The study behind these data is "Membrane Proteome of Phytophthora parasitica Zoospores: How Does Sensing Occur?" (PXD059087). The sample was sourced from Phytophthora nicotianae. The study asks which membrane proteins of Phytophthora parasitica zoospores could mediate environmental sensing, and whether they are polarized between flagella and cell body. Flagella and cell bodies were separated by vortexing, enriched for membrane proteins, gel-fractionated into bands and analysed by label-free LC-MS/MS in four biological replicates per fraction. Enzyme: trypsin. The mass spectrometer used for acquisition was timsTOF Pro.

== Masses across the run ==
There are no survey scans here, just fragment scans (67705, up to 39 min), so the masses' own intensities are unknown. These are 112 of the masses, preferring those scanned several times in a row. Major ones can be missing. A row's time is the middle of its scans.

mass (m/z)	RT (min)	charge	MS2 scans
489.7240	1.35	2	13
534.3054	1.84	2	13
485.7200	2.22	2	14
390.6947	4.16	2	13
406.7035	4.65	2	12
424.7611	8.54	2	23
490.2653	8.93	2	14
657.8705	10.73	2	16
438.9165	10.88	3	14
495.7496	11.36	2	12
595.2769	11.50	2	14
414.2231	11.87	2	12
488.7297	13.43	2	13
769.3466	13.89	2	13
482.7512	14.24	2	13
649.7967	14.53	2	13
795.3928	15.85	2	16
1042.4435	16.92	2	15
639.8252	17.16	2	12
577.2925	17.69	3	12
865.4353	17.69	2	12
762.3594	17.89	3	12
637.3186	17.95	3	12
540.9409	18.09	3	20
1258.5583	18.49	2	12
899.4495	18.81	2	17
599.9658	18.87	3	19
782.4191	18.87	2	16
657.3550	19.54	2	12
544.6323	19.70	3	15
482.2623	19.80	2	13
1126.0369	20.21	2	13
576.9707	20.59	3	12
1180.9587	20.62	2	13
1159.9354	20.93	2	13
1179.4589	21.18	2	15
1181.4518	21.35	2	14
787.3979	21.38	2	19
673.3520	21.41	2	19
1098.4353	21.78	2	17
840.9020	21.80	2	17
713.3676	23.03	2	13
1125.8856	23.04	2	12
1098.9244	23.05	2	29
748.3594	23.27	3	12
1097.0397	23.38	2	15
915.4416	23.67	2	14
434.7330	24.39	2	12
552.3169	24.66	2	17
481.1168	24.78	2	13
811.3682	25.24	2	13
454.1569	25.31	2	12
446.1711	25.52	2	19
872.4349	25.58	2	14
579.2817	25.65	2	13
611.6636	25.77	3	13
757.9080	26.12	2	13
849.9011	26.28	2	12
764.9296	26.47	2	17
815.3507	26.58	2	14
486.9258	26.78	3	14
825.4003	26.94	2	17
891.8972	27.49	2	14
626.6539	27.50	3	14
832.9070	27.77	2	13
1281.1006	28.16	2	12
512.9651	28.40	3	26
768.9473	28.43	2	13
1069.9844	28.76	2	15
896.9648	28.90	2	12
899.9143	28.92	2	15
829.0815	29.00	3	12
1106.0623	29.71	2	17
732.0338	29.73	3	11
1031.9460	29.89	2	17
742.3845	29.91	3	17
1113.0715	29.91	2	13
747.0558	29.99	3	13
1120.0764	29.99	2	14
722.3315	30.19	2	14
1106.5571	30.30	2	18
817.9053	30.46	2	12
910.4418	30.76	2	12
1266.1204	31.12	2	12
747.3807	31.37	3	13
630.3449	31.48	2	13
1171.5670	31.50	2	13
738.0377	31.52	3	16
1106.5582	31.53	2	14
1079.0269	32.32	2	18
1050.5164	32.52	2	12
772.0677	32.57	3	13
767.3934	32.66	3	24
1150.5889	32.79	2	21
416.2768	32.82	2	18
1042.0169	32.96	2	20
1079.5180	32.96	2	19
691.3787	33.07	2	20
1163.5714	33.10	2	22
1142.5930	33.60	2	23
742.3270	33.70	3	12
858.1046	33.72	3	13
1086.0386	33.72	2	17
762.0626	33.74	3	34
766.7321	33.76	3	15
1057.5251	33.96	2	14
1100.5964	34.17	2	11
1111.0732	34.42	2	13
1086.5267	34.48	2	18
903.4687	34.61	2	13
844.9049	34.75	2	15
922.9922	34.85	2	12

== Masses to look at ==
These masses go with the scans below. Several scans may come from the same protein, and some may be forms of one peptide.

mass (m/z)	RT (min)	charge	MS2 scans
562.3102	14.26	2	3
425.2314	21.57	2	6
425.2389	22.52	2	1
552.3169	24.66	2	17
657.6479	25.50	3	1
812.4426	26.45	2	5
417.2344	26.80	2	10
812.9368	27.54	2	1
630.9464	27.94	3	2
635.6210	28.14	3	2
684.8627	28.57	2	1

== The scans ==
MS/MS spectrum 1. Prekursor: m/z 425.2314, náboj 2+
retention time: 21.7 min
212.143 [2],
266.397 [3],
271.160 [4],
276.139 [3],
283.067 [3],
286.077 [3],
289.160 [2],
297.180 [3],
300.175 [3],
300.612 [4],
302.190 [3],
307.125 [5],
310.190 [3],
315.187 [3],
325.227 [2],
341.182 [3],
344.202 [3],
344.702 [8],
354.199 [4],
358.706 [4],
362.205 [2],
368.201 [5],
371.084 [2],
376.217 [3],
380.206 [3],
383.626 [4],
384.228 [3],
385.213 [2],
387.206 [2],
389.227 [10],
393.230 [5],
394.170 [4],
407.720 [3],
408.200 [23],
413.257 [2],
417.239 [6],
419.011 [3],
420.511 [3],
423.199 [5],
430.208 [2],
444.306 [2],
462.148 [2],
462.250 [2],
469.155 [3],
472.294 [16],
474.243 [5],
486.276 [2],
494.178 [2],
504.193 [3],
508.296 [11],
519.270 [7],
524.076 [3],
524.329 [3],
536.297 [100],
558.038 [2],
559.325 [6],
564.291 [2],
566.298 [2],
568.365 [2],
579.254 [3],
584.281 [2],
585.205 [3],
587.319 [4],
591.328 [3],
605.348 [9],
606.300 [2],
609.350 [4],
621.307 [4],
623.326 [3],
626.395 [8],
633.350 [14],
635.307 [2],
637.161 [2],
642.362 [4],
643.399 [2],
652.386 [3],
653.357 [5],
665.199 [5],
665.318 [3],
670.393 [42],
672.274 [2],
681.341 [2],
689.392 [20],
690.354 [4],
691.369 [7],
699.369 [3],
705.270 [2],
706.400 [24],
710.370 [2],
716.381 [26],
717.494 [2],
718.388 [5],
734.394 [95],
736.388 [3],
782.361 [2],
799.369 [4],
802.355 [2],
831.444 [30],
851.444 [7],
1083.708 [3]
Labelled peaks:
- b(2)-64, 212.143
- b(2), 276.139
- b(3)-64, 325.227
- b(3), 389.227
- internal M(ox)LF, 408.200
- b(4)-64, 472.294
- b(4)-17, 519.270
- b(4), 536.297
- b(5), 633.350
- a(6), 706.400
- b(6)-18, 716.381
- b(6), 734.394
Best match: KM(ox)LFPTP - highly likely
Source protein: ATP synthase (E/31 kDa) subunit (L914_10151, W2IVP1)

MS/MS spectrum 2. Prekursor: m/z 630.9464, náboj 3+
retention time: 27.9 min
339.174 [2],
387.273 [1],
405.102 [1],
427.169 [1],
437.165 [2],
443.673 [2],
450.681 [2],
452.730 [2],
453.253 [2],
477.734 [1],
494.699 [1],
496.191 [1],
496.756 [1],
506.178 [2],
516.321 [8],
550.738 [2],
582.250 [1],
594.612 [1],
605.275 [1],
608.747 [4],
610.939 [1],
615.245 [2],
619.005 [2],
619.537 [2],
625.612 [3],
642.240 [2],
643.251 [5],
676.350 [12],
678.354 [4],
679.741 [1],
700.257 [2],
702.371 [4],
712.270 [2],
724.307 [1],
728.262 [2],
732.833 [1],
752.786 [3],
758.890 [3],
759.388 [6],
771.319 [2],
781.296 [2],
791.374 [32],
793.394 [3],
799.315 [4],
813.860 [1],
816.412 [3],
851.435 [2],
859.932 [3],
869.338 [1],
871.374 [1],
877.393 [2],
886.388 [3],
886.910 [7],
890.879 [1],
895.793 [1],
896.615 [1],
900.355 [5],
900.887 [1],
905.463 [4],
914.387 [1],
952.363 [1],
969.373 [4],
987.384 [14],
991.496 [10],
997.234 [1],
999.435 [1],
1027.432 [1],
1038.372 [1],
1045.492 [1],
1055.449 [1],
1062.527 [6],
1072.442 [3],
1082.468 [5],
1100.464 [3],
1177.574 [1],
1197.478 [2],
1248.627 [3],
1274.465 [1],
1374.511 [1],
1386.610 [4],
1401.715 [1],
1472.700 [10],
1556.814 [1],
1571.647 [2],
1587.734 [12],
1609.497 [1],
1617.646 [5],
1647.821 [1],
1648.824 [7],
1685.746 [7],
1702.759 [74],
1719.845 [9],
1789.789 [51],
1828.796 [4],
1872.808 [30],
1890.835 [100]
Labelled peaks:
- y(3), 387.273
- b(8)^2, 450.681
- y(7)^2, 452.730
- b(5), 506.178
- y(4), 516.321
- b(10)^2, 550.738
- y(5), 676.350
- b(13)^2, 752.786
- y(6), 791.374
- y(15)-18^2, 886.388
- b(8), 900.355
- b(9)-18, 969.373
- b(9), 987.384
- y(8), 991.496
- y(9)-17, 1045.492
- y(9), 1062.527
- b(10)-18, 1082.468
- b(10), 1100.464
- b(11)-18, 1197.478
- y(10), 1248.627
- y(12), 1472.700
- y(13), 1587.734
- b(14), 1617.646
- y(14)-17, 1685.746
- y(14), 1702.759
- y(15), 1789.789
- precursor, 1890.835
Best match: TSDDSHWASLDC(cam)ELVR - almost certain
Source protein: Temptin Cys/Cys disulfide domain-containing protein (L915_02865, W2HFK2)

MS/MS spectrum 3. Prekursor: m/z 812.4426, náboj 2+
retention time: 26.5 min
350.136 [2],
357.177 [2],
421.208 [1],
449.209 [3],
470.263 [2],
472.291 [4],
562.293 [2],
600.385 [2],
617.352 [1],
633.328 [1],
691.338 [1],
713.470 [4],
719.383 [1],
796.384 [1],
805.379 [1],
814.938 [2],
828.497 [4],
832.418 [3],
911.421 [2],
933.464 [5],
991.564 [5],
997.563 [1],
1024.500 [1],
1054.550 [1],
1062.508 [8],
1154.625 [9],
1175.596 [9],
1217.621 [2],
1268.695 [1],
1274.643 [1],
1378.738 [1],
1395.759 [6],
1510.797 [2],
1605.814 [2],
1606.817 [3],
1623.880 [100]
Labelled peaks:
- b(3), 357.177
- b(4), 470.263
- y(4), 472.291
- y(5), 600.385
- b(5), 633.328
- y(6), 713.470
- b(6), 796.384
- y(7), 828.497
- b(7), 911.421
- y(8), 991.564
- b(8), 1024.500
- y(9), 1154.625
- y(11)-17, 1378.738
- y(11), 1395.759
- y(12), 1510.797
- precursor, 1623.880
Best match: LDQIYYDLKPTVR - almost certain
Source protein: ATP synthase (E/31 kDa) subunit (L914_10151, W2IVP1)

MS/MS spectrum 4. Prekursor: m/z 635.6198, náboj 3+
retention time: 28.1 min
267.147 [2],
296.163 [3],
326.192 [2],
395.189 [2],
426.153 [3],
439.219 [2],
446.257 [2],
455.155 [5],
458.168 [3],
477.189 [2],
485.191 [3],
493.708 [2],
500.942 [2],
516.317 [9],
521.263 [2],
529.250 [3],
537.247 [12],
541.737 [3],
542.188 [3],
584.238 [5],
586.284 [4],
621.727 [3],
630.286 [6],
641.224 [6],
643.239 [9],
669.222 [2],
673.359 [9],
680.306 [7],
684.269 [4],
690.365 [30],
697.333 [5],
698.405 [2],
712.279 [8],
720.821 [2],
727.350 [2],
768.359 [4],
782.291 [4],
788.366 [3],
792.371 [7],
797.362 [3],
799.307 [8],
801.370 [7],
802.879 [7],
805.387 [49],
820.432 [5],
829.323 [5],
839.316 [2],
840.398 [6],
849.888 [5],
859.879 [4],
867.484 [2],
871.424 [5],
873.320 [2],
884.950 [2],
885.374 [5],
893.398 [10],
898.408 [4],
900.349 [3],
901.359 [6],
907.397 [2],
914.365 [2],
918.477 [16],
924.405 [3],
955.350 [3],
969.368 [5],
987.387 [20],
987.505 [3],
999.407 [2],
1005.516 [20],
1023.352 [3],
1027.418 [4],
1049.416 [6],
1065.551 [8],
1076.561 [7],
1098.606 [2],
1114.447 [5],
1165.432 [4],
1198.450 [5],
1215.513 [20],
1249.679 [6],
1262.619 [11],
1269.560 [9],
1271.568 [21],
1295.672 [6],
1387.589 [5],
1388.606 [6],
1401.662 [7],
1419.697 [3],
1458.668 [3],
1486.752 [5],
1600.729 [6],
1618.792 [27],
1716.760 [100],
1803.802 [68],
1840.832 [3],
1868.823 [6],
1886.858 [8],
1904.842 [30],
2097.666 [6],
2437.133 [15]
Relative to scan 2, this peptide measures about 14.02 Da heavier. The peaks in common include that scan's b(8), b(9) and y(4). Shifted by that mass: scan 2's y(5) to 690.365, y(6) to 805.387, y(8) to 1005.516, y(9) to 1076.561, y(10) to 1262.619.
Labelled peaks:
- internal DDSH, 455.155
- b(9)-18^2, 485.191
- y(4), 516.317
- b(10)-18^2, 541.737
- b(6), 643.239
- y(5), 690.365
- y(6)-17, 788.366
- y(13)-18^2, 792.371
- y(13)^2, 801.370
- y(6), 805.387
- b(7), 829.323
- y(14)-18^2, 849.888
- y(15)-18^2, 893.398
- b(8), 900.349
- y(7), 918.477
- b(9)-18, 969.368
- b(9), 987.387
- y(8)-18, 987.505
- y(8), 1005.516
- y(9), 1076.561
- b(11), 1215.513
- y(10), 1262.619
- y(14), 1716.760
- y(15), 1803.802
Best match: TSDDSHWASLDC(pam)ELVR - highly likely
Source protein: Temptin Cys/Cys disulfide domain-containing protein (L915_02865, W2HFK2)

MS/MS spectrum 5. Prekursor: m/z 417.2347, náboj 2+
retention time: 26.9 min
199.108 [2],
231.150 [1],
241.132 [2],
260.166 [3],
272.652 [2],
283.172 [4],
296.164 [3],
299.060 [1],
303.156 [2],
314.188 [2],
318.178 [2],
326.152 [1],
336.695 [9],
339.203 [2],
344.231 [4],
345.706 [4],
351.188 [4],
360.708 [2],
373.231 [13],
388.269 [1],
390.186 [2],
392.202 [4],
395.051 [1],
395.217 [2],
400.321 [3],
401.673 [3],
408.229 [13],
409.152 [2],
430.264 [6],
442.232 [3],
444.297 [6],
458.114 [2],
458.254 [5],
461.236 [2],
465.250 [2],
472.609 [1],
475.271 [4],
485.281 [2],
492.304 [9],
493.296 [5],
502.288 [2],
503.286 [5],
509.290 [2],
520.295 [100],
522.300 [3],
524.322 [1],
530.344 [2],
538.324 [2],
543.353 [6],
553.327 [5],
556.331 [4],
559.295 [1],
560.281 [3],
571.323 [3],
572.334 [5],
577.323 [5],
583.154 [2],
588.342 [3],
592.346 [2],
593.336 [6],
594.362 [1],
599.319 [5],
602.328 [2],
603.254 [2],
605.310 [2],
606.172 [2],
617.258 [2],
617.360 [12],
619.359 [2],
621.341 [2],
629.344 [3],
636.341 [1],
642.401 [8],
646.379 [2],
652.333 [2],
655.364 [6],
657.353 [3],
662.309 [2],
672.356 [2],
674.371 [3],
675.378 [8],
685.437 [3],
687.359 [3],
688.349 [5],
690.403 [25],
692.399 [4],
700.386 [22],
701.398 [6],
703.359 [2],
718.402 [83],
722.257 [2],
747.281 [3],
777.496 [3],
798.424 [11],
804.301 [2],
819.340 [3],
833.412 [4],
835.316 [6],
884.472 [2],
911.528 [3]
Against scan 1, this peptide measures about 15.99 Da lighter. Shifted by that mass: that scan's b(3) to 373.231, b(4) to 520.295, b(5) to 617.360, b(6) to 718.402.
Labelled peaks:
- y(2)-18, 199.108
- y(3)-18, 296.164
- b(6)-17^2, 351.188
- b(3), 373.231
- internal MLF, 392.202
- precursor-18^2, 408.229
- y(4), 461.236
- a(4), 492.304
- b(4)-18, 502.288
- b(4), 520.295
- b(5), 617.360
- y(6)-18, 687.359
- a(6), 690.403
- b(6)-18, 700.386
- b(6), 718.402
Best match: KMLFPTP - more likely than not
Source protein: ATP synthase (E/31 kDa) subunit (L914_10151, W2IVP1), if the peptide is right

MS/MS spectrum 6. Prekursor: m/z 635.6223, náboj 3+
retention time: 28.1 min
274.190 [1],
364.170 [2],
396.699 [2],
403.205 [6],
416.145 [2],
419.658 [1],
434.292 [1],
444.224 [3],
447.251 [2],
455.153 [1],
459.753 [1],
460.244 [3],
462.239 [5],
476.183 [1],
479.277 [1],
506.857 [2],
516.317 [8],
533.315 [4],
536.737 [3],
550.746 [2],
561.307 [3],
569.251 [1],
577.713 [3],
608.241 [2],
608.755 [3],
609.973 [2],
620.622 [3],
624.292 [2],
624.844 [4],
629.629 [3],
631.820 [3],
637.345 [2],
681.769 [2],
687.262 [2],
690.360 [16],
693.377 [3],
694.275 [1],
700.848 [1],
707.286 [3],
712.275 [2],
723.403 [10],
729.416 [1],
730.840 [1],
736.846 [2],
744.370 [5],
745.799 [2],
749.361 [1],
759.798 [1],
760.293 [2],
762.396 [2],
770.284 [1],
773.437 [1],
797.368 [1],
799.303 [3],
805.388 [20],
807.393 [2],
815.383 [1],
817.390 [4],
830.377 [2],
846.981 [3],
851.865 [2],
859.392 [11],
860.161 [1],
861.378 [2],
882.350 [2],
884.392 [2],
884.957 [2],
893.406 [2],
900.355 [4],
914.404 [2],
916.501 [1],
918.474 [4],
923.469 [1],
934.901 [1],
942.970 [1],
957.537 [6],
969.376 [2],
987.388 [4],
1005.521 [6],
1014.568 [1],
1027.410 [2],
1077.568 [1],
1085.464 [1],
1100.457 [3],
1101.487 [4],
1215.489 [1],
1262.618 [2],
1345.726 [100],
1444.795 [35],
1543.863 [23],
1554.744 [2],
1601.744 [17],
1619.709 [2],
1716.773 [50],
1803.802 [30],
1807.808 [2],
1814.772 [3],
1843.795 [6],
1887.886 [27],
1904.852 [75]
The same precursor as scan 4 and at about the same time. Shared peaks include that scan's y(4), y(5), y(6), y(7), y(8), y(10), y(14) and y(15).
Labelled peaks:
- y(2), 274.190
- y(6)^2, 403.205
- internal DDSH, 455.153
- y(4), 516.317
- b(10)^2, 550.746
- b(11)^2, 608.241
- y(10)^2, 631.820
- y(5), 690.360
- b(13)^2, 759.798
- b(13)^2 M+1, 760.293
- y(6), 805.388
- b(8)-18, 882.350
- y(15)-18^2, 893.406
- b(8), 900.355
- y(7), 918.474
- b(9)-18, 969.376
- b(9), 987.388
- y(8), 1005.521
- b(10), 1100.457
- b(11), 1215.489
- y(10), 1262.618
- y(13), 1601.744
- y(14), 1716.773
- y(15), 1803.802
- precursor, 1904.852
Best match: TSDDSHWASLDC(pam)ELVR - highly likely
Source protein: Temptin Cys/Cys disulfide domain-containing protein (L915_02865, W2HFK2)

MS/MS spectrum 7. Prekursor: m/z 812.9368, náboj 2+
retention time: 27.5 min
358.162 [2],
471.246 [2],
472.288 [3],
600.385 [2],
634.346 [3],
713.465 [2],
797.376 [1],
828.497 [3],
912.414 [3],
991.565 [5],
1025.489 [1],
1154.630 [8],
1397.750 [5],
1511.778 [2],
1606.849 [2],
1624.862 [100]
Compared with scan 3, the neutral mass is about 0.99 Da heavier. Shared peaks include scan 3's y(4), y(5), y(6), y(7), y(8) and y(9). Shifted by that mass: that scan's b(3) to 358.162, b(4) to 471.246, b(6) to 797.376, b(7) to 912.414, b(8) to 1025.489.
Labelled peaks:
- b(3), 358.162
- b(4), 471.246
- y(4), 472.288
- y(5), 600.385
- y(6), 713.465
- b(6), 797.376
- y(7), 828.497
- b(7), 912.414
- y(8), 991.565
- b(8), 1025.489
- y(9), 1154.630
- y(12), 1511.778
- precursor, 1624.862
Best match: LDQ(deam)IYYDLKPTVR - highly likely
Source protein: ATP synthase (E/31 kDa) subunit (L914_10151, W2IVP1)

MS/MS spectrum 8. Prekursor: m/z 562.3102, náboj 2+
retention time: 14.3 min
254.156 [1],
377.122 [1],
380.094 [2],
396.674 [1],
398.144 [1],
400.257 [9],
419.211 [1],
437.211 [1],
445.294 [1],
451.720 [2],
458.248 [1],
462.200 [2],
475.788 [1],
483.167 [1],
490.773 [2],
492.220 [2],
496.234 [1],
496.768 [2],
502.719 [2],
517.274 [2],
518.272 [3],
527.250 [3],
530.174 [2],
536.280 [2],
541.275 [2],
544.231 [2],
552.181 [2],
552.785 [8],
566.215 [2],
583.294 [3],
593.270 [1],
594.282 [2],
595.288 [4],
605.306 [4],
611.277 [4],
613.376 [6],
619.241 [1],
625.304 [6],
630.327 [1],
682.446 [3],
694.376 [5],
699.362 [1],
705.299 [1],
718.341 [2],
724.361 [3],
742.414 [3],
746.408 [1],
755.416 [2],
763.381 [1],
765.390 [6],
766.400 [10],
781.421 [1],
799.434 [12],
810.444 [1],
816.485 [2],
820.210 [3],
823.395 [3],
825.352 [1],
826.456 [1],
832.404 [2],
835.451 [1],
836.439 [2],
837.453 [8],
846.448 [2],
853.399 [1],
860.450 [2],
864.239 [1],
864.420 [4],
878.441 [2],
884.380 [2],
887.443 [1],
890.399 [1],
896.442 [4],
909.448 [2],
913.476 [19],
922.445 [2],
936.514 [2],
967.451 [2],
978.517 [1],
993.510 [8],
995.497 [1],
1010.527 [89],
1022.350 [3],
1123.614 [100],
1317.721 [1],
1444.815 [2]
Labelled peaks:
- y(4), 400.257
- y(10)-18^2, 496.768
- internal PNGENV, 611.277
- y(6), 613.376
- b(6), 625.304
- b(7), 724.361
- y(7), 742.414
- y(8)-18, 781.421
- y(8), 799.434
- b(9), 878.441
- y(9)-17, 896.442
- y(9), 913.476
- y(10)-17, 993.510
- y(10), 1010.527
- precursor, 1123.614
Best match: IPNGENVPGVK - almost certain
Source protein: Temptin Cys/Cys disulfide domain-containing protein (L915_02865, W2HFK2)

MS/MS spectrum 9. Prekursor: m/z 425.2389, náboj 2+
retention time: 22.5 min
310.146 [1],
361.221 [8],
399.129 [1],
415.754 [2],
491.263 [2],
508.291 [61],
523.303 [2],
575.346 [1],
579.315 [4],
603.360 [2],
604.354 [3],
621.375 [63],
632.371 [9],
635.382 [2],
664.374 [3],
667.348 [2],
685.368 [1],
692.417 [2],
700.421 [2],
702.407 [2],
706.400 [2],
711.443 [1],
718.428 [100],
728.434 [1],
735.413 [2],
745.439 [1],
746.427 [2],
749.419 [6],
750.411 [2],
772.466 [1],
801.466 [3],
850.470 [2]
Labelled peaks:
- y(3), 361.221
- y(4)-17, 491.263
- y(4), 508.291
- y(5)-18, 603.360
- y(5)-17, 604.354
- y(5), 621.375
- y(6)-18, 700.421
- y(6), 718.428
Best match: MPIFVSR - highly likely
Source protein: Temptin Cys/Cys disulfide domain-containing protein (L915_02865, W2HFK2)

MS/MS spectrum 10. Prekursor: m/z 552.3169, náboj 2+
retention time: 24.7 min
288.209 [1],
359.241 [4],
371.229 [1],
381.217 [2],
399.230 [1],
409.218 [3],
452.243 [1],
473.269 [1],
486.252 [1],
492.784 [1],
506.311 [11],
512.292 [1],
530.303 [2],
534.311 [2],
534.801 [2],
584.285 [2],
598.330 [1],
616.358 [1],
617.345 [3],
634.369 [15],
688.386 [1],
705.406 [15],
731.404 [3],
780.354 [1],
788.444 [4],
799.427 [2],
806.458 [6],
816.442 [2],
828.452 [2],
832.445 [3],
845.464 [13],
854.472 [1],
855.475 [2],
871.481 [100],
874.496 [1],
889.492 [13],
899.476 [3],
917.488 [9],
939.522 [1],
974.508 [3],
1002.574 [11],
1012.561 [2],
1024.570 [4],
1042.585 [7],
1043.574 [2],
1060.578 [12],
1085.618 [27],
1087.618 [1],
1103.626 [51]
Labelled peaks: none
Best match: unassigned

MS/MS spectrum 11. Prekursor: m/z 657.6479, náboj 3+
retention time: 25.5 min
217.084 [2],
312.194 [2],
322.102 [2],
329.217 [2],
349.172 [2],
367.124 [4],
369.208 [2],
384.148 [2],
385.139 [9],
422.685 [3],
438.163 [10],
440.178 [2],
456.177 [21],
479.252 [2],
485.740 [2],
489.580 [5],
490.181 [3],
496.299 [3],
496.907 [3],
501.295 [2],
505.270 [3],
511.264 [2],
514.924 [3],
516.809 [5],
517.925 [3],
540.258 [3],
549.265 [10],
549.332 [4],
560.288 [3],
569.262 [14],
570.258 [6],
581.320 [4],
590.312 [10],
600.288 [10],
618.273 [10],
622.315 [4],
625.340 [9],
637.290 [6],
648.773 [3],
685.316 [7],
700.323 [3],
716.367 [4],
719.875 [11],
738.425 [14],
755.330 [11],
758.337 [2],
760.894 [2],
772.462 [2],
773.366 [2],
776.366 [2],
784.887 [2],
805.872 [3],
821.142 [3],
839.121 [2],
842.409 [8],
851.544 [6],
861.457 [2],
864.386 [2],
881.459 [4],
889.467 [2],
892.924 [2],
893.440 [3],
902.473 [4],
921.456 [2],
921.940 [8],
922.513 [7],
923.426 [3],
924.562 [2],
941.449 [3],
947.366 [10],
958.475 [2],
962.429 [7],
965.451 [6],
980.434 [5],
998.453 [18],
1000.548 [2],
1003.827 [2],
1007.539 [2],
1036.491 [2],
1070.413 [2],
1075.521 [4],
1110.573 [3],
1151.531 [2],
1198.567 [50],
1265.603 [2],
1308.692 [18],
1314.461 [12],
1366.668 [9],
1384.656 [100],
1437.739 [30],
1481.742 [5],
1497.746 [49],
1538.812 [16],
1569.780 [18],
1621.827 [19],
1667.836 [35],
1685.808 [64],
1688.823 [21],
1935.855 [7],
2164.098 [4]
Labelled peaks:
- y(3), 349.172
- b(4)-18, 385.139
- b(5)-18, 456.177
- y(11)-18^2, 540.258
- y(11)^2, 549.265
- b(6)-18, 569.262
- y(6), 618.273
- y(7), 755.330
- y(15)-17^2, 776.366
- y(15)^2, 784.887
- y(17)^2, 892.924
- y(9)-18, 923.426
- y(10)-18, 980.434
- y(10), 998.453
- y(12), 1198.567
- y(13), 1384.656
- y(14), 1497.746
Best match: EGDTALWTVGVSHPGDDSK - almost certain
Source protein: Temptin Cys/Cys disulfide domain-containing protein (L915_02865, W2HFK2)

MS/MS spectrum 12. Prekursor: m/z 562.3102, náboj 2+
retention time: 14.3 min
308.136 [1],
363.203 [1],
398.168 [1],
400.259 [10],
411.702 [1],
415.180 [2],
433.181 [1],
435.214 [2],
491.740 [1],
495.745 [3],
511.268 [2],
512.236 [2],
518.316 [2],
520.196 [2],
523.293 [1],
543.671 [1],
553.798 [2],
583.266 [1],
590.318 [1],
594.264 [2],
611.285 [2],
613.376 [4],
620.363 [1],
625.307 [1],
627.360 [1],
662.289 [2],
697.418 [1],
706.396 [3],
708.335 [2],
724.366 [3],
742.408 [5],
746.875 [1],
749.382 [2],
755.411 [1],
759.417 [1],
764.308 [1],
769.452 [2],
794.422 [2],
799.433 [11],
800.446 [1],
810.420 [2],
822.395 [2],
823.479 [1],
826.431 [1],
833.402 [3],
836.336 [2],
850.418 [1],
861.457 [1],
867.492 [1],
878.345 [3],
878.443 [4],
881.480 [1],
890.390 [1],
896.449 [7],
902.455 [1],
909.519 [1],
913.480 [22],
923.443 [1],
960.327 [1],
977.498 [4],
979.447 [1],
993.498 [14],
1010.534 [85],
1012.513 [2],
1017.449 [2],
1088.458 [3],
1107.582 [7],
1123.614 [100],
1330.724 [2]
Same precursor as scan 8 and at about the same time. The peaks in common include scan 8's b(7), b(9), y(4), y(6), y(7), y(8), y(9) and y(10).
Labelled peaks:
- y(7)-17^2, 363.203
- internal PNGE, 398.168
- y(4), 400.259
- precursor-17^2, 553.798
- internal PNGENV, 611.285
- y(6), 613.376
- b(6), 625.307
- b(7), 724.366
- y(7), 742.408
- y(8), 799.433
- b(9), 878.443
- y(9)-17, 896.449
- y(9), 913.480
- b(10), 977.498
- y(10)-17, 993.498
- y(10), 1010.534
- precursor, 1123.614
Best match: IPNGENVPGVK - almost certain
Source protein: Temptin Cys/Cys disulfide domain-containing protein (L915_02865, W2HFK2)

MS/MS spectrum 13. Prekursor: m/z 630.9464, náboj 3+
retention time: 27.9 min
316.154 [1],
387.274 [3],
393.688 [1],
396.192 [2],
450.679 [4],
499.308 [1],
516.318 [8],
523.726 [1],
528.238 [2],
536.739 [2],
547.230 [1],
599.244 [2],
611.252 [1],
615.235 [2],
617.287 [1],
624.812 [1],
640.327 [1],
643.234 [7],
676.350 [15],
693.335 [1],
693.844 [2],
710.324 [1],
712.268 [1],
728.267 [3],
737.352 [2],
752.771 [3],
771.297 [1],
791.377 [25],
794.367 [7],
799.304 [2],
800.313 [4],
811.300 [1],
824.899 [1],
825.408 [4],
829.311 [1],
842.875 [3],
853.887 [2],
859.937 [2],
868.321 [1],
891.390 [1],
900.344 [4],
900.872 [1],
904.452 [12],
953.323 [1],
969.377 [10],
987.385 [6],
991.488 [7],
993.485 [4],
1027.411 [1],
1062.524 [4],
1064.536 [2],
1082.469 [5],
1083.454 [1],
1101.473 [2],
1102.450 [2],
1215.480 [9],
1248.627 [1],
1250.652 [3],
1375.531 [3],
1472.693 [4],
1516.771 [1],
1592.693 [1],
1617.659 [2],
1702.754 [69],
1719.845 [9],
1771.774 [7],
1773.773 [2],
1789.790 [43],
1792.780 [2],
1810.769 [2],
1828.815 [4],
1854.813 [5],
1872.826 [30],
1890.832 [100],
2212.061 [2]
Same precursor as scan 2 and at about the same time. Shared peaks include that scan's y(5), y(6), y(8), y(9), y(10), y(12), y(14) and y(15).
Labelled peaks:
- internal SLD, 316.154
- y(3), 387.274
- y(6)^2, 396.192
- b(8)^2, 450.679
- y(4), 516.318
- b(11)-18^2, 599.244
- a(6), 615.235
- y(10)^2, 624.812
- b(6), 643.234
- y(5), 676.350
- y(11)^2, 693.335
- y(6), 791.377
- y(13)^2, 794.367
- b(14)-18^2, 800.313
- b(7)-18, 811.300
- b(7), 829.311
- y(14)-18^2, 842.875
- b(8), 900.344
- y(7), 904.452
- b(9)-18, 969.377
- b(9), 987.385
- y(8), 991.488
- y(9), 1062.524
- b(10)-18, 1082.469
- b(11), 1215.480
- y(10), 1248.627
- b(12), 1375.531
- y(12), 1472.693
- b(14), 1617.659
- y(14), 1702.754
- y(15)-18, 1771.774
- y(15), 1789.790
- precursor, 1890.832
Best match: TSDDSHWASLDC(cam)ELVR - almost certain
Source protein: Temptin Cys/Cys disulfide domain-containing protein (L915_02865, W2HFK2)

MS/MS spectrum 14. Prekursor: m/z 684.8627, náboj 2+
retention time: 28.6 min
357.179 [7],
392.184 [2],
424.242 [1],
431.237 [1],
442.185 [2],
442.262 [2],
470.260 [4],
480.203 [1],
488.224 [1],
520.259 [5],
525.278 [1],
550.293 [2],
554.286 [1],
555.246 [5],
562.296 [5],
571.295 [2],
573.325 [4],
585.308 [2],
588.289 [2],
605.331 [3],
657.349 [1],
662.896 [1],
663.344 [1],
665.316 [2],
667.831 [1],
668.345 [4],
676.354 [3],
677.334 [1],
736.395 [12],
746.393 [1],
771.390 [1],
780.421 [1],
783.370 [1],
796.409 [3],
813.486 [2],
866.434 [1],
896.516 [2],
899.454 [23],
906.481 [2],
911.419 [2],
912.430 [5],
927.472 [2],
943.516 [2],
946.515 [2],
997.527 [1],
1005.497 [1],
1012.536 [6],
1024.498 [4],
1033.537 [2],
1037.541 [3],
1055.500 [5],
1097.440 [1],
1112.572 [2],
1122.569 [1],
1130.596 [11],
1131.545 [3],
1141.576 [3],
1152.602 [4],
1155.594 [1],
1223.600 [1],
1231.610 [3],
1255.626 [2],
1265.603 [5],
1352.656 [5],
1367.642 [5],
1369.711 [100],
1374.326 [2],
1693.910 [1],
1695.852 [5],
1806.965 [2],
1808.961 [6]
Compared with scan 3, this peptide measures about 255.16 Da lighter. Shared peaks include scan 3's b(3), b(4), b(7) and b(8). Shifted by that mass: that scan's y(7) to 573.325 (y(5) here), y(8) to 736.395 (y(6) here), y(9) to 899.454 (y(7) here), y(12) to 1255.626 (y(10) here).
Labelled peaks:
- b(3), 357.179
- internal YDL, 392.184
- b(4), 470.260
- internal IYYD, 555.246
- y(9)-17^2, 562.296
- y(5), 573.325
- precursor-17^2, 676.354
- y(6), 736.395
- y(7), 899.454
- b(7), 911.419
- y(8), 1012.536
- b(8), 1024.498
- y(9)-18, 1122.569
- b(9), 1152.602
- y(10), 1255.626
Best match: LDQIYYDLKPT - almost certain
Source protein: ATP synthase (E/31 kDa) subunit (L914_10151, W2IVP1)

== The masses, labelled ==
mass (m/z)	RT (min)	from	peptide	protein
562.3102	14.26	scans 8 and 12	IPNGENVPGVK	Temptin Cys/Cys disulfide domain-containing protein (W2HFK2)
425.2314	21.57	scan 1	KM(ox)LFPTP	ATP synthase (E/31 kDa) subunit (W2IVP1)
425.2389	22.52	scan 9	MPIFVSR	Temptin Cys/Cys disulfide domain-containing protein (W2HFK2)
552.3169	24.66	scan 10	not assigned	-
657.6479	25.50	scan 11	EGDTALWTVGVSHPGDDSK	Temptin Cys/Cys disulfide domain-containing protein (W2HFK2)
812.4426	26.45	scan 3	LDQIYYDLKPTVR	ATP synthase (E/31 kDa) subunit (W2IVP1)
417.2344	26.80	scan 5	KMLFPTP (uncertain)	ATP synthase (E/31 kDa) subunit (W2IVP1), if the peptide is right
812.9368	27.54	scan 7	LDQ(deam)IYYDLKPTVR	ATP synthase (E/31 kDa) subunit (W2IVP1)
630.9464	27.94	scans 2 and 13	TSDDSHWASLDC(cam)ELVR	Temptin Cys/Cys disulfide domain-containing protein (W2HFK2)
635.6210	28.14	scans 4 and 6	TSDDSHWASLDC(pam)ELVR	Temptin Cys/Cys disulfide domain-containing protein (W2HFK2)
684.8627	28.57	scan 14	LDQIYYDLKPT	ATP synthase (E/31 kDa) subunit (W2IVP1)

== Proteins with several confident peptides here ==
- Scans 1, 3, 7 and 14: 3 peptides of ATP synthase (E/31 kDa) subunit (L914_10151, W2IVP1). These scans cover residues 207-226 of its 226 residues. Scan 5 may belong here too.
- Scans 2, 4, 6, 8, 9, 11, 12 and 13: 4 peptides of Temptin Cys/Cys disulfide domain-containing protein (L915_02865, W2HFK2). These scans cover residues 62-79 and 136-170 of its 236 residues.